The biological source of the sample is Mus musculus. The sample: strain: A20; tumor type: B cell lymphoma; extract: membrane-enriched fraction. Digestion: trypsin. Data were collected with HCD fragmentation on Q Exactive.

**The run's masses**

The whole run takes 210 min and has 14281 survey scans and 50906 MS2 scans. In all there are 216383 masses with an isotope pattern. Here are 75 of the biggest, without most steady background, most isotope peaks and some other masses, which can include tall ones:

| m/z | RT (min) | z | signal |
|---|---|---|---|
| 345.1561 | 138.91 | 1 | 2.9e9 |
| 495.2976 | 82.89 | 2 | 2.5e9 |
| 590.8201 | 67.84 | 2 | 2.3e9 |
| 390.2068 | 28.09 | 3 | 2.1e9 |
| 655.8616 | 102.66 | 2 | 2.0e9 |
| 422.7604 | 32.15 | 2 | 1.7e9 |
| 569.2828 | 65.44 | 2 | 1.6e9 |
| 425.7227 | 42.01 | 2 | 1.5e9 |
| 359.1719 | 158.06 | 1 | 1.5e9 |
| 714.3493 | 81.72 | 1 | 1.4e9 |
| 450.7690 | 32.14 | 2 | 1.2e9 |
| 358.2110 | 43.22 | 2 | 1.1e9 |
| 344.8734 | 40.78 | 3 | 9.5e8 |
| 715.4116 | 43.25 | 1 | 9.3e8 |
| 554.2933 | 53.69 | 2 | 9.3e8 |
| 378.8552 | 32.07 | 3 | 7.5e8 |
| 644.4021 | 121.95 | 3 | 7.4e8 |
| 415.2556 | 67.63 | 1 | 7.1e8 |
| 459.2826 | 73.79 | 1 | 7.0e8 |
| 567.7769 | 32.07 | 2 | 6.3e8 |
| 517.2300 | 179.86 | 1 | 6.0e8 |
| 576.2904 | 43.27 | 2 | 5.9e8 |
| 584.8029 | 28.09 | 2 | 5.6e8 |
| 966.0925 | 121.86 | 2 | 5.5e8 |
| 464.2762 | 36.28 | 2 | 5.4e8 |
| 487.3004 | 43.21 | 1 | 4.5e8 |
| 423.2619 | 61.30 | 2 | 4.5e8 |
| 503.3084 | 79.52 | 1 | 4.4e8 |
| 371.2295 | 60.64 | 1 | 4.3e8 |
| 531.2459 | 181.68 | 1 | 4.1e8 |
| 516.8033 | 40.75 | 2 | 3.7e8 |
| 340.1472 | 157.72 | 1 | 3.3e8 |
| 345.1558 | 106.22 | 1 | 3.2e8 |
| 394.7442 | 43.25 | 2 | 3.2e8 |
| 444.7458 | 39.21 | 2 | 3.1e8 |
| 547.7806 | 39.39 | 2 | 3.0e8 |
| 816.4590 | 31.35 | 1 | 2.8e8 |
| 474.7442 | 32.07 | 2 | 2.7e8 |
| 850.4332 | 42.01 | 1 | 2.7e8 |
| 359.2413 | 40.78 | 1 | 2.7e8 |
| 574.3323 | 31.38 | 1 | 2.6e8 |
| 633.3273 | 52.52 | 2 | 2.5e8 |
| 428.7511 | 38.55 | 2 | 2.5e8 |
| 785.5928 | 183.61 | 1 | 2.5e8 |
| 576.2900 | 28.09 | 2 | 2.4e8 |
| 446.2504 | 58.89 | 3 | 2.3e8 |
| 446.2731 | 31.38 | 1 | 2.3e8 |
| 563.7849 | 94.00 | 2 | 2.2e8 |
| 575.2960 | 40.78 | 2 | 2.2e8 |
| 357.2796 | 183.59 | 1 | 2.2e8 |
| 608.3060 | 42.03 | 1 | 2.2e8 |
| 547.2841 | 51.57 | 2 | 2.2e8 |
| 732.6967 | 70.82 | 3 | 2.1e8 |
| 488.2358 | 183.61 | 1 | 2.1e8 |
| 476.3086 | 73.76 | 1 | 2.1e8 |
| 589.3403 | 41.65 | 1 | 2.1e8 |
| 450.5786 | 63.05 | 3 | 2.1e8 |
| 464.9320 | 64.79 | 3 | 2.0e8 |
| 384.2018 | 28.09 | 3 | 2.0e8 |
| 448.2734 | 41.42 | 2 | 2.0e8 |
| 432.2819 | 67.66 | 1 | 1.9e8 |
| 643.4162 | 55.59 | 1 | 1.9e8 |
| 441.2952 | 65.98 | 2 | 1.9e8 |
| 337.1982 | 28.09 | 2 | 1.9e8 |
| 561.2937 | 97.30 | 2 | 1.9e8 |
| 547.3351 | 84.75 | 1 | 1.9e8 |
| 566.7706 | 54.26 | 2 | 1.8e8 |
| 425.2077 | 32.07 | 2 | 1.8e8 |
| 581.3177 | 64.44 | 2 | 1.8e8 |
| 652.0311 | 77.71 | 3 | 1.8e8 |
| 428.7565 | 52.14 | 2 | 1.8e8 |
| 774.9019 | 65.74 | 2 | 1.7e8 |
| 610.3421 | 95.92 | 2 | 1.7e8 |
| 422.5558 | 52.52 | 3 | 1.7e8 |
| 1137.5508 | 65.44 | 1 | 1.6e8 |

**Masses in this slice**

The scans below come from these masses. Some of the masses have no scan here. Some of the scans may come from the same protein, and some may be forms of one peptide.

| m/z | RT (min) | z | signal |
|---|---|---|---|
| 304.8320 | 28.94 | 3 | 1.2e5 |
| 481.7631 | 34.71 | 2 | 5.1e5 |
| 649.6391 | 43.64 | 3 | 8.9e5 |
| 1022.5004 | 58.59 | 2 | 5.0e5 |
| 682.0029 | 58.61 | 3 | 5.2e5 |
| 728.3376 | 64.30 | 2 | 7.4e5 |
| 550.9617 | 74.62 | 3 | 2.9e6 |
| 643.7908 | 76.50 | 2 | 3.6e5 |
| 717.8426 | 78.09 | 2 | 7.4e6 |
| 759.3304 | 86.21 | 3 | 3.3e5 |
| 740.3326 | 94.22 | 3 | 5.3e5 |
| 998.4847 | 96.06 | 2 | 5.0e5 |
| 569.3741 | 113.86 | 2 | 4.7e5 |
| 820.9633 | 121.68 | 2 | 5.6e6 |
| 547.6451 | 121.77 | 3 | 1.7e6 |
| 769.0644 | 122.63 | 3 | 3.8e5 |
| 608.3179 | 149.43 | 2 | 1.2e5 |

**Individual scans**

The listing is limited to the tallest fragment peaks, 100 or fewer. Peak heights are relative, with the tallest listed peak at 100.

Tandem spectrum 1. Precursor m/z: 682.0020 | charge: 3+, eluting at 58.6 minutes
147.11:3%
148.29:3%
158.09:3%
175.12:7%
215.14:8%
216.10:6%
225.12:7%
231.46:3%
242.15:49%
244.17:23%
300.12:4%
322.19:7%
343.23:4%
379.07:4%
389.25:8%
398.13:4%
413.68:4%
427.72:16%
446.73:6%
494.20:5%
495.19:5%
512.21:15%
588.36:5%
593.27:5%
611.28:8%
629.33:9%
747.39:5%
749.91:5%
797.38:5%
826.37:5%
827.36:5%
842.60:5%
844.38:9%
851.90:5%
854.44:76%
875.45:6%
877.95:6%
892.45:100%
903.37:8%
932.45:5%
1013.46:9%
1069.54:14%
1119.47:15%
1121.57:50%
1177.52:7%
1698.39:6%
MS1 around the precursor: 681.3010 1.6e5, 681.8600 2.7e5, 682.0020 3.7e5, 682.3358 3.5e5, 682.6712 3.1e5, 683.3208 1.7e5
Annotated peaks:
* 147.11 = y1
* 225.12 = b2-NH3
* 242.15 = b2
* 244.17 = y2
* 343.23 = y3
* 427.72 = y8²⁺
* 512.21 = int. PQNGD
* 611.28 = int. PQNGDV
* 629.33 = y6
* 844.38 = b8-H2O
* 854.44 = y8
* 1069.54 = y10
Best candidate: LQETSDTSLSQPQNGDVPK, very likely
Source protein: ATP-dependent RNA helicase DDX18 (Ddx18, Q8K363)

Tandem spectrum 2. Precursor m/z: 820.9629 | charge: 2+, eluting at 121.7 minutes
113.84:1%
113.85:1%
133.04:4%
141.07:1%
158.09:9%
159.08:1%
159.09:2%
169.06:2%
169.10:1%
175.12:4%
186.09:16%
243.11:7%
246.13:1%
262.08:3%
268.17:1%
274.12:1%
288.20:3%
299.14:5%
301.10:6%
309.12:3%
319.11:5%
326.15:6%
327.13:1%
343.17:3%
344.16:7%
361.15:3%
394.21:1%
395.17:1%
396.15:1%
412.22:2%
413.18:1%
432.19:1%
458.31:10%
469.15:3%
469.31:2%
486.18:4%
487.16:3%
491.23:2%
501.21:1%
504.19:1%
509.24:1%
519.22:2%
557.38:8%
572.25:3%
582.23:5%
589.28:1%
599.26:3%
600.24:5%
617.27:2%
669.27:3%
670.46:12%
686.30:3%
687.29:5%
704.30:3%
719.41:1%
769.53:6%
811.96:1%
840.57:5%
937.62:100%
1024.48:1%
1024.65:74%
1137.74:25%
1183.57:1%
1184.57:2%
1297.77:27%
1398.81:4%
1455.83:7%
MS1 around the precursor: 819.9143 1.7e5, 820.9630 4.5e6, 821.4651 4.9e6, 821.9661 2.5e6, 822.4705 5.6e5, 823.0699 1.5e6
Annotated peaks:
* 133.04 = C(cam) immonium
* 141.07 = int. GT-H2O
* 158.09 = a2
* 159.08 = int. GT
* 169.06 = b2-NH3
* 169.10 = int. PA
* 175.12 = y1
* 186.09 = b2
* 243.11 = b3
* 246.13 = int. C[+57.0215]L-CO
* 262.08 = int. TC[+57.0215]
* 268.17 = int. PAV
* 274.12 = int. C[+57.0215]L
* 288.20 = y2
* 301.10 = int. GTC[+57.0215]-H2O
* 319.11 = int. GTC[+57.0215]
* 326.15 = b4-H2O
* 327.13 = b4-NH3
* 344.16 = b4
* 361.15 = int. C[+57.0215]LS
* 432.19 = int. GTC[+57.0215]L
* 458.31 = y4
* 469.31 = y9²⁺
* 486.18 = b5-H2O
* 487.16 = b5-NH3
* 504.19 = b5
* 557.38 = y5
* 589.28 = a6
* 599.26 = b6-H2O
* 600.24 = b6-NH3
* 617.27 = b6
* 670.46 = y6
* 686.30 = b7-H2O
* 687.29 = b7-NH3
* 704.30 = b7
* 719.41 = y14-H2O²⁺
* 769.53 = y7
* 811.96 = precursor-H2O²⁺
* 840.57 = y8
* 937.62 = y9
* 1024.65 = y10
* 1137.74 = y11
* 1297.77 = y12
* 1398.81 = y13
* 1455.83 = y14
Best candidate: NAGTC[+57.0215]LSPAVIVGLLR, near certain
Source protein: D-3-phosphoglycerate dehydrogenase (Phgdh, Q61753)

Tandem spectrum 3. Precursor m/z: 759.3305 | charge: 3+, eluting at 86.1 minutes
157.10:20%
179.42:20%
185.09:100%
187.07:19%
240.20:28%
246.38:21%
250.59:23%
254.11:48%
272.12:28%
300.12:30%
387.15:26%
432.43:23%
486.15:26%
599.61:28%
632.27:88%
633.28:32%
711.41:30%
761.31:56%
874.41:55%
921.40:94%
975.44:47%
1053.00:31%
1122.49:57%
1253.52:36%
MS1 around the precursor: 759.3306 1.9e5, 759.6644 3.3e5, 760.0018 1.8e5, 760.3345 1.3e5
Annotated peaks:
* 157.10 = a2
* 185.09 = b2
* 187.07 = int. EG
* 254.11 = b3-H2O
* 272.12 = b3
* 300.12 = int. PSD
* 387.15 = int. PSDS
* 632.27 = y5
* 761.31 = y6
* 921.40 = y16²⁺
* 975.44 = y8
Best candidate: SPSYPSDSTTMFTIEGMHC[+57.0215]K, very likely
Source protein: Copper-transporting ATPase 1 (Atp7a, Q64430)

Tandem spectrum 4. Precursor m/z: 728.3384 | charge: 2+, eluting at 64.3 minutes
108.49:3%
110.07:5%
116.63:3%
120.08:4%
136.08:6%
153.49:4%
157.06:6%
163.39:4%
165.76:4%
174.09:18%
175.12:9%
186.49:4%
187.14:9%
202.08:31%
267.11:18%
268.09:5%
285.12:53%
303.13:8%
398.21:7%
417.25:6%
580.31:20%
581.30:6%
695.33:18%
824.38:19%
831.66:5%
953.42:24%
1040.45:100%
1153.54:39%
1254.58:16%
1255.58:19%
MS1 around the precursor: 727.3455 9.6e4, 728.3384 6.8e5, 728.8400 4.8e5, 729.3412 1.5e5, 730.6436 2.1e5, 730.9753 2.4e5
Annotated peaks:
* 136.08 = Y immonium
* 174.09 = a2
* 175.12 = y1
* 202.08 = b2
* 285.12 = b3-H2O
* 303.13 = b3
* 398.21 = b4-H2O
* 417.25 = y3
* 580.31 = y4
* 695.33 = y5
* 824.38 = y6
* 953.42 = y7
* 1040.45 = y8
* 1153.54 = y9
* 1254.58 = y10
* 1255.58 = y10 isotope
Best candidate: NSTLSEEDYIER, near certain
Source protein: BCL2/adenovirus E1B 19 kDa protein-interacting protein 3 (Bnip3, O55003)

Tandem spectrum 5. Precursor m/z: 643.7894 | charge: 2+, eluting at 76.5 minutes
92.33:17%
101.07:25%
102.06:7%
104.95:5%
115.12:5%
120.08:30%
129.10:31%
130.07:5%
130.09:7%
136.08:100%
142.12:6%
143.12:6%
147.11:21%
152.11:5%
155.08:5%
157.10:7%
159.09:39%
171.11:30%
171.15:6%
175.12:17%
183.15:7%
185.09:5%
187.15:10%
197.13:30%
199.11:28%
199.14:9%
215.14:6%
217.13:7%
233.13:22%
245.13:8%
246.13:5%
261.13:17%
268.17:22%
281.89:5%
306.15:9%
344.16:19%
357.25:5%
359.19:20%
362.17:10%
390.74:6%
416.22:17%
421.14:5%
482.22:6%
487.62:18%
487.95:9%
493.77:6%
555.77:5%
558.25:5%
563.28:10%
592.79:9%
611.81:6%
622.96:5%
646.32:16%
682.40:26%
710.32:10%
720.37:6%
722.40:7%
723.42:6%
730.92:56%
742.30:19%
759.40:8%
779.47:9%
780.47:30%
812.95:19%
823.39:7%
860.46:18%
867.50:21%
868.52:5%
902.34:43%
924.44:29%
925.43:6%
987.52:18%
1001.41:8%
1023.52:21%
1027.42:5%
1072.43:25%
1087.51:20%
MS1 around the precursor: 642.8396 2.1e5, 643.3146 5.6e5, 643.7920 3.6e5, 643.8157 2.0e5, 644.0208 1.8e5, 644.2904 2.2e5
Annotated peaks:
* 102.06 = E immonium
* 120.08 = F immonium
* 175.12 = y1
* 187.15 = a2
* 197.13 = b2-H2O
* 215.14 = b2
* 268.17 = b3-H2O
* 482.22 = y3
* 902.34 = y6
* 1001.41 = y7
* 1072.43 = y8
Best candidate: LTAVC[+57.0215]MEC[+57.0215]FR, near certain
Source protein: Thymidine kinase, cytosolic (Tk1, P04184)

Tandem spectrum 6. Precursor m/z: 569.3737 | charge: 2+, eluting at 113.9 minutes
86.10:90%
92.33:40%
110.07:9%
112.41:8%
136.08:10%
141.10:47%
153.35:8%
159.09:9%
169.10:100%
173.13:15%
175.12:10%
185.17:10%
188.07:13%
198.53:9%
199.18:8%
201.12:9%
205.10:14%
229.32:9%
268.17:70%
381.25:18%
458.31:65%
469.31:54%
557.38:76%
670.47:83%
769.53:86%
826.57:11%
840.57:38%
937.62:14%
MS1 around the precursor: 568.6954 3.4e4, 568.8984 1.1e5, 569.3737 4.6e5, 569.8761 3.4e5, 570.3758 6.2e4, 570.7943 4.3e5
Compared with scan 2, the neutral mass is about 503.18 Da lighter. Shared peaks include that scan's y1, y4, y5, y6, y7, y8, y9 and y9²⁺. Moved by the same mass: scan 2's b7 to 201.12 (b2 here).
Annotated peaks:
* 86.10 = L/I immonium
* 141.10 = int. PA-CO
* 169.10 = int. PA
* 173.13 = a2
* 175.12 = y1
* 201.12 = b2
* 268.17 = int. PAV
* 381.25 = int. PAVI
* 458.31 = y4
* 469.31 = y9²⁺
* 557.38 = y5
* 670.47 = y6
* 769.53 = y7
* 840.57 = y8
* 937.62 = y9
Best candidate: LSPAVIVGLLR, near certain
Source protein: D-3-phosphoglycerate dehydrogenase (Phgdh, Q61753)

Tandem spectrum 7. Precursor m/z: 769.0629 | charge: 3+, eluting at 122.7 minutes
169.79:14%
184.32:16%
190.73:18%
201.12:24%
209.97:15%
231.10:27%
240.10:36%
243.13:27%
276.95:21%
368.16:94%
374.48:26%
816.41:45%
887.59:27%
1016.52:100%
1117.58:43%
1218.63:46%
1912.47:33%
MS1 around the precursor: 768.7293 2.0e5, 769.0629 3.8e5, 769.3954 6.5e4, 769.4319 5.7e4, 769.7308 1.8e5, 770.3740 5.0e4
Annotated peaks:
* 201.12 = int. SL
* 240.10 = b2-H2O
* 243.13 = int. LE
* 368.16 = b3-H2O
* 816.41 = y7
* 1016.52 = y9
* 1117.58 = y10
* 1218.63 = y11
Best candidate: EQQLELMTITTSLQDESPLK picked at isotope +1, toss-up
Source protein: Tripartite motif-containing protein 59 (Trim59, Q922Y2), if the peptide is right

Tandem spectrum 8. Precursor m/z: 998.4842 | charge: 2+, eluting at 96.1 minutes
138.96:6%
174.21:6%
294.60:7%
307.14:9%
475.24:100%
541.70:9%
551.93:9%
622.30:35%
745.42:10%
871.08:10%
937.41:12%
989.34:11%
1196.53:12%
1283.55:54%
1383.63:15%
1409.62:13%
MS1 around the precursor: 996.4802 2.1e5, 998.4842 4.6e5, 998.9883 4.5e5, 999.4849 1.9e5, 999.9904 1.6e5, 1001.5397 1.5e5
Annotated peaks:
* 307.14 = y2
* 475.24 = y4
* 622.30 = y5
* 937.41 = y8
* 1196.53 = y10
* 1283.55 = y11
Best candidate: VLGSGSLVSMQDEAFPAC[+57.0215]K, very likely
Source protein: Microtubule-associated protein 1S (Map1s, Q8C052)

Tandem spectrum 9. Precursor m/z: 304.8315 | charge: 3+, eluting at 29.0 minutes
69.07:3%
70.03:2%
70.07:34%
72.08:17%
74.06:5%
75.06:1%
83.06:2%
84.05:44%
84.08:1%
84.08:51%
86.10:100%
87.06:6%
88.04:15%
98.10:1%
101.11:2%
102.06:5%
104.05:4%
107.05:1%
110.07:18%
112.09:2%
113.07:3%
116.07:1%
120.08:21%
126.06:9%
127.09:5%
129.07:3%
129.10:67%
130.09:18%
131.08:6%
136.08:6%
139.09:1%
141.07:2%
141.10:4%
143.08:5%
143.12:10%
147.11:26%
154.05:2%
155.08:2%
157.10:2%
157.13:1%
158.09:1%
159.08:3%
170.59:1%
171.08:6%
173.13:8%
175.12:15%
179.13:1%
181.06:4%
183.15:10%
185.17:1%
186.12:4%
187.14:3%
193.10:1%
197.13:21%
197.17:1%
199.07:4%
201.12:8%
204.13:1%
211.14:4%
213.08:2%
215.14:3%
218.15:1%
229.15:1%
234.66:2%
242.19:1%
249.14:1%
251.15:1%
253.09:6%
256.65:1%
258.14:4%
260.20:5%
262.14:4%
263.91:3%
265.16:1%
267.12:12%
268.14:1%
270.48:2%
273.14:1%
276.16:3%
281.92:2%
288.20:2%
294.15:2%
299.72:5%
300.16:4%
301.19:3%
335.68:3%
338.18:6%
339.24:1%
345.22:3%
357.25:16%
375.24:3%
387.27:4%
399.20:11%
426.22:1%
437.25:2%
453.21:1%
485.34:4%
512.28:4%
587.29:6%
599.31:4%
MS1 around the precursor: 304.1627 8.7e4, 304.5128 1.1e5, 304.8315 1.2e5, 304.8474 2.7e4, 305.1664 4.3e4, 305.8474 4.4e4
Annotated peaks:
* 74.06 = y1²⁺
* 84.05 = E-H2O immonium
* 84.08 = K-NH3 immonium
* 86.10 = L/I immonium
* 88.04 = D immonium
* 101.11 = K immonium
* 102.06 = a1
* 110.07 = H immonium
* 129.10 = y1-H2O
* 130.09 = y1-NH3
* 147.11 = y1
* 215.14 = a2
* 256.65 = y4²⁺
* 262.14 = y2
* 300.16 = y5²⁺
* 335.68 = y6²⁺
* 338.18 = int. SLH
* 399.20 = y3
* 453.21 = int. SLHD
* 512.28 = y4
* 599.31 = y5
Best candidate: ELASLHDK, near certain
Source protein: Syntaxin-16 (Stx16, Q8BVI5)

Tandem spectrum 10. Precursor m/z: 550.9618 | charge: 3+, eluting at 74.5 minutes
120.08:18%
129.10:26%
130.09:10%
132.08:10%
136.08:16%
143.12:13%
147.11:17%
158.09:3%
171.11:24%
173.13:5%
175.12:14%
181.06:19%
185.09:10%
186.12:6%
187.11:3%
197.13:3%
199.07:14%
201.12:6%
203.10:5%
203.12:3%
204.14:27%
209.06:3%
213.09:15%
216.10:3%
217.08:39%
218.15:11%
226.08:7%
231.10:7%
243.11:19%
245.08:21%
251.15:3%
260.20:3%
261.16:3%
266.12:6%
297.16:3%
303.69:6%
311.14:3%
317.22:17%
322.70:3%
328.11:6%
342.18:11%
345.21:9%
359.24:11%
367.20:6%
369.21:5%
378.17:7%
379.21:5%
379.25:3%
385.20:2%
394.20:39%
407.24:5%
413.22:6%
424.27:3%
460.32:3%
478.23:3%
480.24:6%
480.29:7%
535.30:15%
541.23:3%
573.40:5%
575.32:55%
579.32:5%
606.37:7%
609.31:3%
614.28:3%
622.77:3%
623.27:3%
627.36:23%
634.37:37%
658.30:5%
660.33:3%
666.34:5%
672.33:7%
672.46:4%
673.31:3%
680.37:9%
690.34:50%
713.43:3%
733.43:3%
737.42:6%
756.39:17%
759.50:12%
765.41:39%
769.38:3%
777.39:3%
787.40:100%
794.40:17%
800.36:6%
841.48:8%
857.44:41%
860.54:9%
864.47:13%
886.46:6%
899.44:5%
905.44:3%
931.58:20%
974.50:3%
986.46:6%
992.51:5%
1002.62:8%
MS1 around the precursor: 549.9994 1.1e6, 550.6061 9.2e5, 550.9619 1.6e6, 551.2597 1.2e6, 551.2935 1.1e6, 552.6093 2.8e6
Annotated peaks:
* 129.10 = a2
* 158.09 = y1-NH3
* 175.12 = y1
* 359.24 = y3
* 379.21 = int. LHQ
* 379.25 = a4
* 385.20 = y7-H2O²⁺
* 394.20 = y7²⁺
* 407.24 = b4
* 535.30 = b5
* 575.32 = y5
* 606.37 = a6
* 634.37 = b6
* 672.33 = y6-H2O
* 673.31 = y6-NH3
* 690.34 = y6
* 737.42 = a7
* 765.41 = b7
* 787.40 = y7
* 864.47 = b8
* 886.46 = y8
Best candidate: GVLHQVMVPDSEALR, near certain
Source protein: DnaJ homolog subfamily C member 11 (Dnajc11, Q5U458)
Probable second peptide in the scan: DETEFYLGK/2 at m/z 551.26, with y1 147.11, y2 204.14, b2 245.08, y3 317.22, y5 627.36, y6 756.39, y7 857.44

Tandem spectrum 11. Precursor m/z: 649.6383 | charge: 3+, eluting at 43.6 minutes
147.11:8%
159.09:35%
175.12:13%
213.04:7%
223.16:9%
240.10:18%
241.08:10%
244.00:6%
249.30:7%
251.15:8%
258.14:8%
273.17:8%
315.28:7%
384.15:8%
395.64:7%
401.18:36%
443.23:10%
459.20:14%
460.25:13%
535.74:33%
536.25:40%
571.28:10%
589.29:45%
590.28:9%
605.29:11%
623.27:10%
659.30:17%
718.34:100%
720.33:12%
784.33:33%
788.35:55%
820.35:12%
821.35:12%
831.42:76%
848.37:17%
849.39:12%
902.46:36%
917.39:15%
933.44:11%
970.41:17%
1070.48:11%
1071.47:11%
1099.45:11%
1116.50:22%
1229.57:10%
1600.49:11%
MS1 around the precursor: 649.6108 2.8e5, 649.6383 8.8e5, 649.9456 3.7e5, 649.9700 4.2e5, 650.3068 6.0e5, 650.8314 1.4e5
Annotated peaks:
* 147.11 = y1
* 258.14 = b2
* 443.23 = y4-NH3
* 459.20 = b8²⁺
* 460.25 = y4
* 571.28 = y5-H2O
* 589.29 = y5
* 659.30 = b6
* 718.34 = y6
* 788.35 = b7
* 831.42 = y7
* 902.46 = y8
* 917.39 = b8
* 1099.45 = b10-NH3
* 1229.57 = b11
Best candidate: KEENSAEEQALEEQNAK, near certain
Source protein: Something about silencing protein 10 (Utp3, Q9JI13)

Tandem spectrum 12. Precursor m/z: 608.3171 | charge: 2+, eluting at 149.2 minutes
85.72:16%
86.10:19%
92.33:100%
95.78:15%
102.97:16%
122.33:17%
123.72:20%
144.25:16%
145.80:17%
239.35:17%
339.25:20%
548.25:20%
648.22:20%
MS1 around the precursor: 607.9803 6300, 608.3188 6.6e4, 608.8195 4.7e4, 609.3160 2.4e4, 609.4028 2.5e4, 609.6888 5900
Annotated peaks:
* 86.10 = L/I immonium
* 548.25 = y4
Best candidate: GGQVVNLMNQR, toss-up
Source protein: AP2-associated protein kinase 1 (Aak1, Q3UHJ0), if the peptide is right

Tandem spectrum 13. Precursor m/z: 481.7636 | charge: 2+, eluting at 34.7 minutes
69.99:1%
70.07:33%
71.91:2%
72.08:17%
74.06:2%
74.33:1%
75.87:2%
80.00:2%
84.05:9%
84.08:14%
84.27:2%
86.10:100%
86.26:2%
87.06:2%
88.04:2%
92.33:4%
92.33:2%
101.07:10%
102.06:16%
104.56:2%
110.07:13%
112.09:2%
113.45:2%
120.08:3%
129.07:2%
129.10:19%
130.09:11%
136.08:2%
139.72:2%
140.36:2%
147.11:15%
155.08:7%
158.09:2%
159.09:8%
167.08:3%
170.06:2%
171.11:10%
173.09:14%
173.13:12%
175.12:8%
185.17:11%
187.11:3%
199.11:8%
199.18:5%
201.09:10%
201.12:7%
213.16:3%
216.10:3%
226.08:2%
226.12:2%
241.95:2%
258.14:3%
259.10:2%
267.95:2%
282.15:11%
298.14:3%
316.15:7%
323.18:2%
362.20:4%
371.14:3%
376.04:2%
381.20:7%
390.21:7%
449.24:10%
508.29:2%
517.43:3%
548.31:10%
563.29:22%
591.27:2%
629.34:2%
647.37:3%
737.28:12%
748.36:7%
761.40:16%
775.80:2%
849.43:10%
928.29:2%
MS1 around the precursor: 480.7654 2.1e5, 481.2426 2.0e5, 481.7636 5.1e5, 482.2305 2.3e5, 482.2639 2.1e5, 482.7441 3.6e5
Annotated peaks:
* 72.08 = V immonium
* 84.05 = Q-NH3 immonium
* 84.08 = K-NH3 immonium
* 86.10 = L/I immonium
* 88.04 = D immonium
* 101.07 = Q immonium
* 129.10 = y1-H2O
* 130.09 = y1-NH3
* 147.11 = y1
* 173.13 = a2
* 201.12 = b2
* 258.14 = y2-NH3
* 298.14 = b3-H2O
* 316.15 = b3
* 362.20 = y3
* 449.24 = y4
* 548.31 = y5
* 647.37 = y6
* 849.43 = y8
Best candidate: LSDVVSSQK, near certain
Source protein: Serine/threonine-protein kinase Chk1 (Chek1, O35280)

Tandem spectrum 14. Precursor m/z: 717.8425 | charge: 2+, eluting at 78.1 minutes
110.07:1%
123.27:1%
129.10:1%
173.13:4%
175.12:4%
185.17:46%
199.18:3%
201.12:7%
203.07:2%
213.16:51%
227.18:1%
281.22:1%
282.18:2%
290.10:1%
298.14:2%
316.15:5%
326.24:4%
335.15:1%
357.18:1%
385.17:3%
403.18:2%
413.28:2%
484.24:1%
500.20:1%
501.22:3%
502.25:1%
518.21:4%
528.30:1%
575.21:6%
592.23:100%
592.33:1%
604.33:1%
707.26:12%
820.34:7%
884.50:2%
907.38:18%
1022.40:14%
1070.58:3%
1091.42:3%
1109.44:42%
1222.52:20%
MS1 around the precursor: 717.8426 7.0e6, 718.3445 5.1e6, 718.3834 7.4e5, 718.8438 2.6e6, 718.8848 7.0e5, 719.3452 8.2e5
Annotated peaks:
* 173.13 = int. IS-CO
* 175.12 = y1
* 185.17 = a2
* 199.18 = int. LI-CO
* 201.12 = int. IS
* 203.07 = int. SD
* 213.16 = b2
* 227.18 = int. LI
* 290.10 = int. SDS
* 298.14 = int. ISD-H2O
* 316.15 = int. ISD
* 326.24 = b3
* 335.15 = y2
* 403.18 = int. ISDS
* 413.28 = b4
* 528.30 = b5
* 575.21 = y4-NH3
* 592.23 = y4
* 707.26 = y5
* 820.34 = y6
* 907.38 = y7
* 1022.40 = y8
* 1091.42 = y9-H2O
* 1109.44 = y9
* 1222.52 = y10
Best candidate: VLISDSLDPC[+57.0215]C[+57.0215]R, near certain
Source protein: D-3-phosphoglycerate dehydrogenase (Phgdh, Q61753)

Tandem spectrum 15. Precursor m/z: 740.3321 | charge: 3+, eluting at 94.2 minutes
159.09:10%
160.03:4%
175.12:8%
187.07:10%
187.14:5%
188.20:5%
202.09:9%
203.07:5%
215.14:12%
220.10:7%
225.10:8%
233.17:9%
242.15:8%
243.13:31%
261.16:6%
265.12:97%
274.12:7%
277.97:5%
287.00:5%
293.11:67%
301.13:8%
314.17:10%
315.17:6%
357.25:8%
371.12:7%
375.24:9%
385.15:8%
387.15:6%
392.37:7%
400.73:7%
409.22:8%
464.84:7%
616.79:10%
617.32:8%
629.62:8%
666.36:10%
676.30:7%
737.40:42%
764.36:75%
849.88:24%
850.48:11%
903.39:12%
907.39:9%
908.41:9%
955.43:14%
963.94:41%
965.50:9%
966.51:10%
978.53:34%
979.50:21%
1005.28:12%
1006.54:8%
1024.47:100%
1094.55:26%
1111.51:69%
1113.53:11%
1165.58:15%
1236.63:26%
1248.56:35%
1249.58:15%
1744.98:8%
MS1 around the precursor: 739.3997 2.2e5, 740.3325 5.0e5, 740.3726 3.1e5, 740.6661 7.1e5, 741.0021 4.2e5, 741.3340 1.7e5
Annotated peaks:
* 159.09 = W immonium
* 175.12 = y1
* 215.14 = int. EL-CO
* 225.10 = int. HS
* 243.13 = int. EL
* 265.12 = a2
* 293.11 = b2
* 301.13 = int. YH
* 409.22 = y3
* 764.36 = y6
* 849.88 = y13²⁺
* 907.39 = y14²⁺
* 955.43 = y15-NH3²⁺
* 963.94 = y15²⁺
* 1024.47 = y8
* 1111.51 = y9
* 1248.56 = y10
Best candidate: YELDTWYHSPYPEEYAR, near certain
Source protein: Histone acetyltransferase KAT7 (Kat7, Q5SVQ0)

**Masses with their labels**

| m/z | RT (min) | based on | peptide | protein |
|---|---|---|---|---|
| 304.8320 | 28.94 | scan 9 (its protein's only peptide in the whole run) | ELASLHDK | Stx16 (rests on one peptide) |
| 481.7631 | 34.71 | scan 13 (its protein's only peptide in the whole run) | LSDVVSSQK | Chek1 (rests on one peptide) |
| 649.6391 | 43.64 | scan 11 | KEENSAEEQALEEQNAK | Utp3 |
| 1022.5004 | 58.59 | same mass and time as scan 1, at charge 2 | LQETSDTSLSQPQNGDVPK | Ddx18 |
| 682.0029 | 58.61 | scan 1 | LQETSDTSLSQPQNGDVPK | Ddx18 |
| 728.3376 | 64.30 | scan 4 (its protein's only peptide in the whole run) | NSTLSEEDYIER | Bnip3 (rests on one peptide) |
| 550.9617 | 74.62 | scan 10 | GVLHQVMVPDSEALR | Dnajc11 |
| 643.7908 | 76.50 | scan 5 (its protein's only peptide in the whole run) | LTAVC[+57.0215]MEC[+57.0215]FR | Tk1 (rests on one peptide) |
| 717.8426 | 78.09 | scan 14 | VLISDSLDPC[+57.0215]C[+57.0215]R | Phgdh |
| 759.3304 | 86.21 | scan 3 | SPSYPSDSTTMFTIEGMHC[+57.0215]K | Atp7a |
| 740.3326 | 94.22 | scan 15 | YELDTWYHSPYPEEYAR | Kat7 |
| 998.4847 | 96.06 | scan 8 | VLGSGSLVSMQDEAFPAC[+57.0215]K | Map1s |
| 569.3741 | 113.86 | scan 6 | LSPAVIVGLLR | Phgdh |
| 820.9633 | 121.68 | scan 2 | NAGTC[+57.0215]LSPAVIVGLLR | Phgdh |
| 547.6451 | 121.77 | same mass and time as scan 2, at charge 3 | NAGTC[+57.0215]LSPAVIVGLLR | Phgdh |
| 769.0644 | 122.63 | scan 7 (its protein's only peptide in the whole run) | EQQLELMTITTSLQDESPLK picked at isotope +1 (uncertain) | Trim59, if the peptide is right (rests on one peptide) |
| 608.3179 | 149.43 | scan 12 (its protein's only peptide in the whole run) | GGQVVNLMNQR (uncertain) | Aak1, if the peptide is right (rests on one peptide) |

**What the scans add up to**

- Scans 2, 6 and 14: 3 peptides of D-3-phosphoglycerate dehydrogenase (Phgdh, Q61753). These scans cover residues 9-20 and 365-380 of its 533 residues.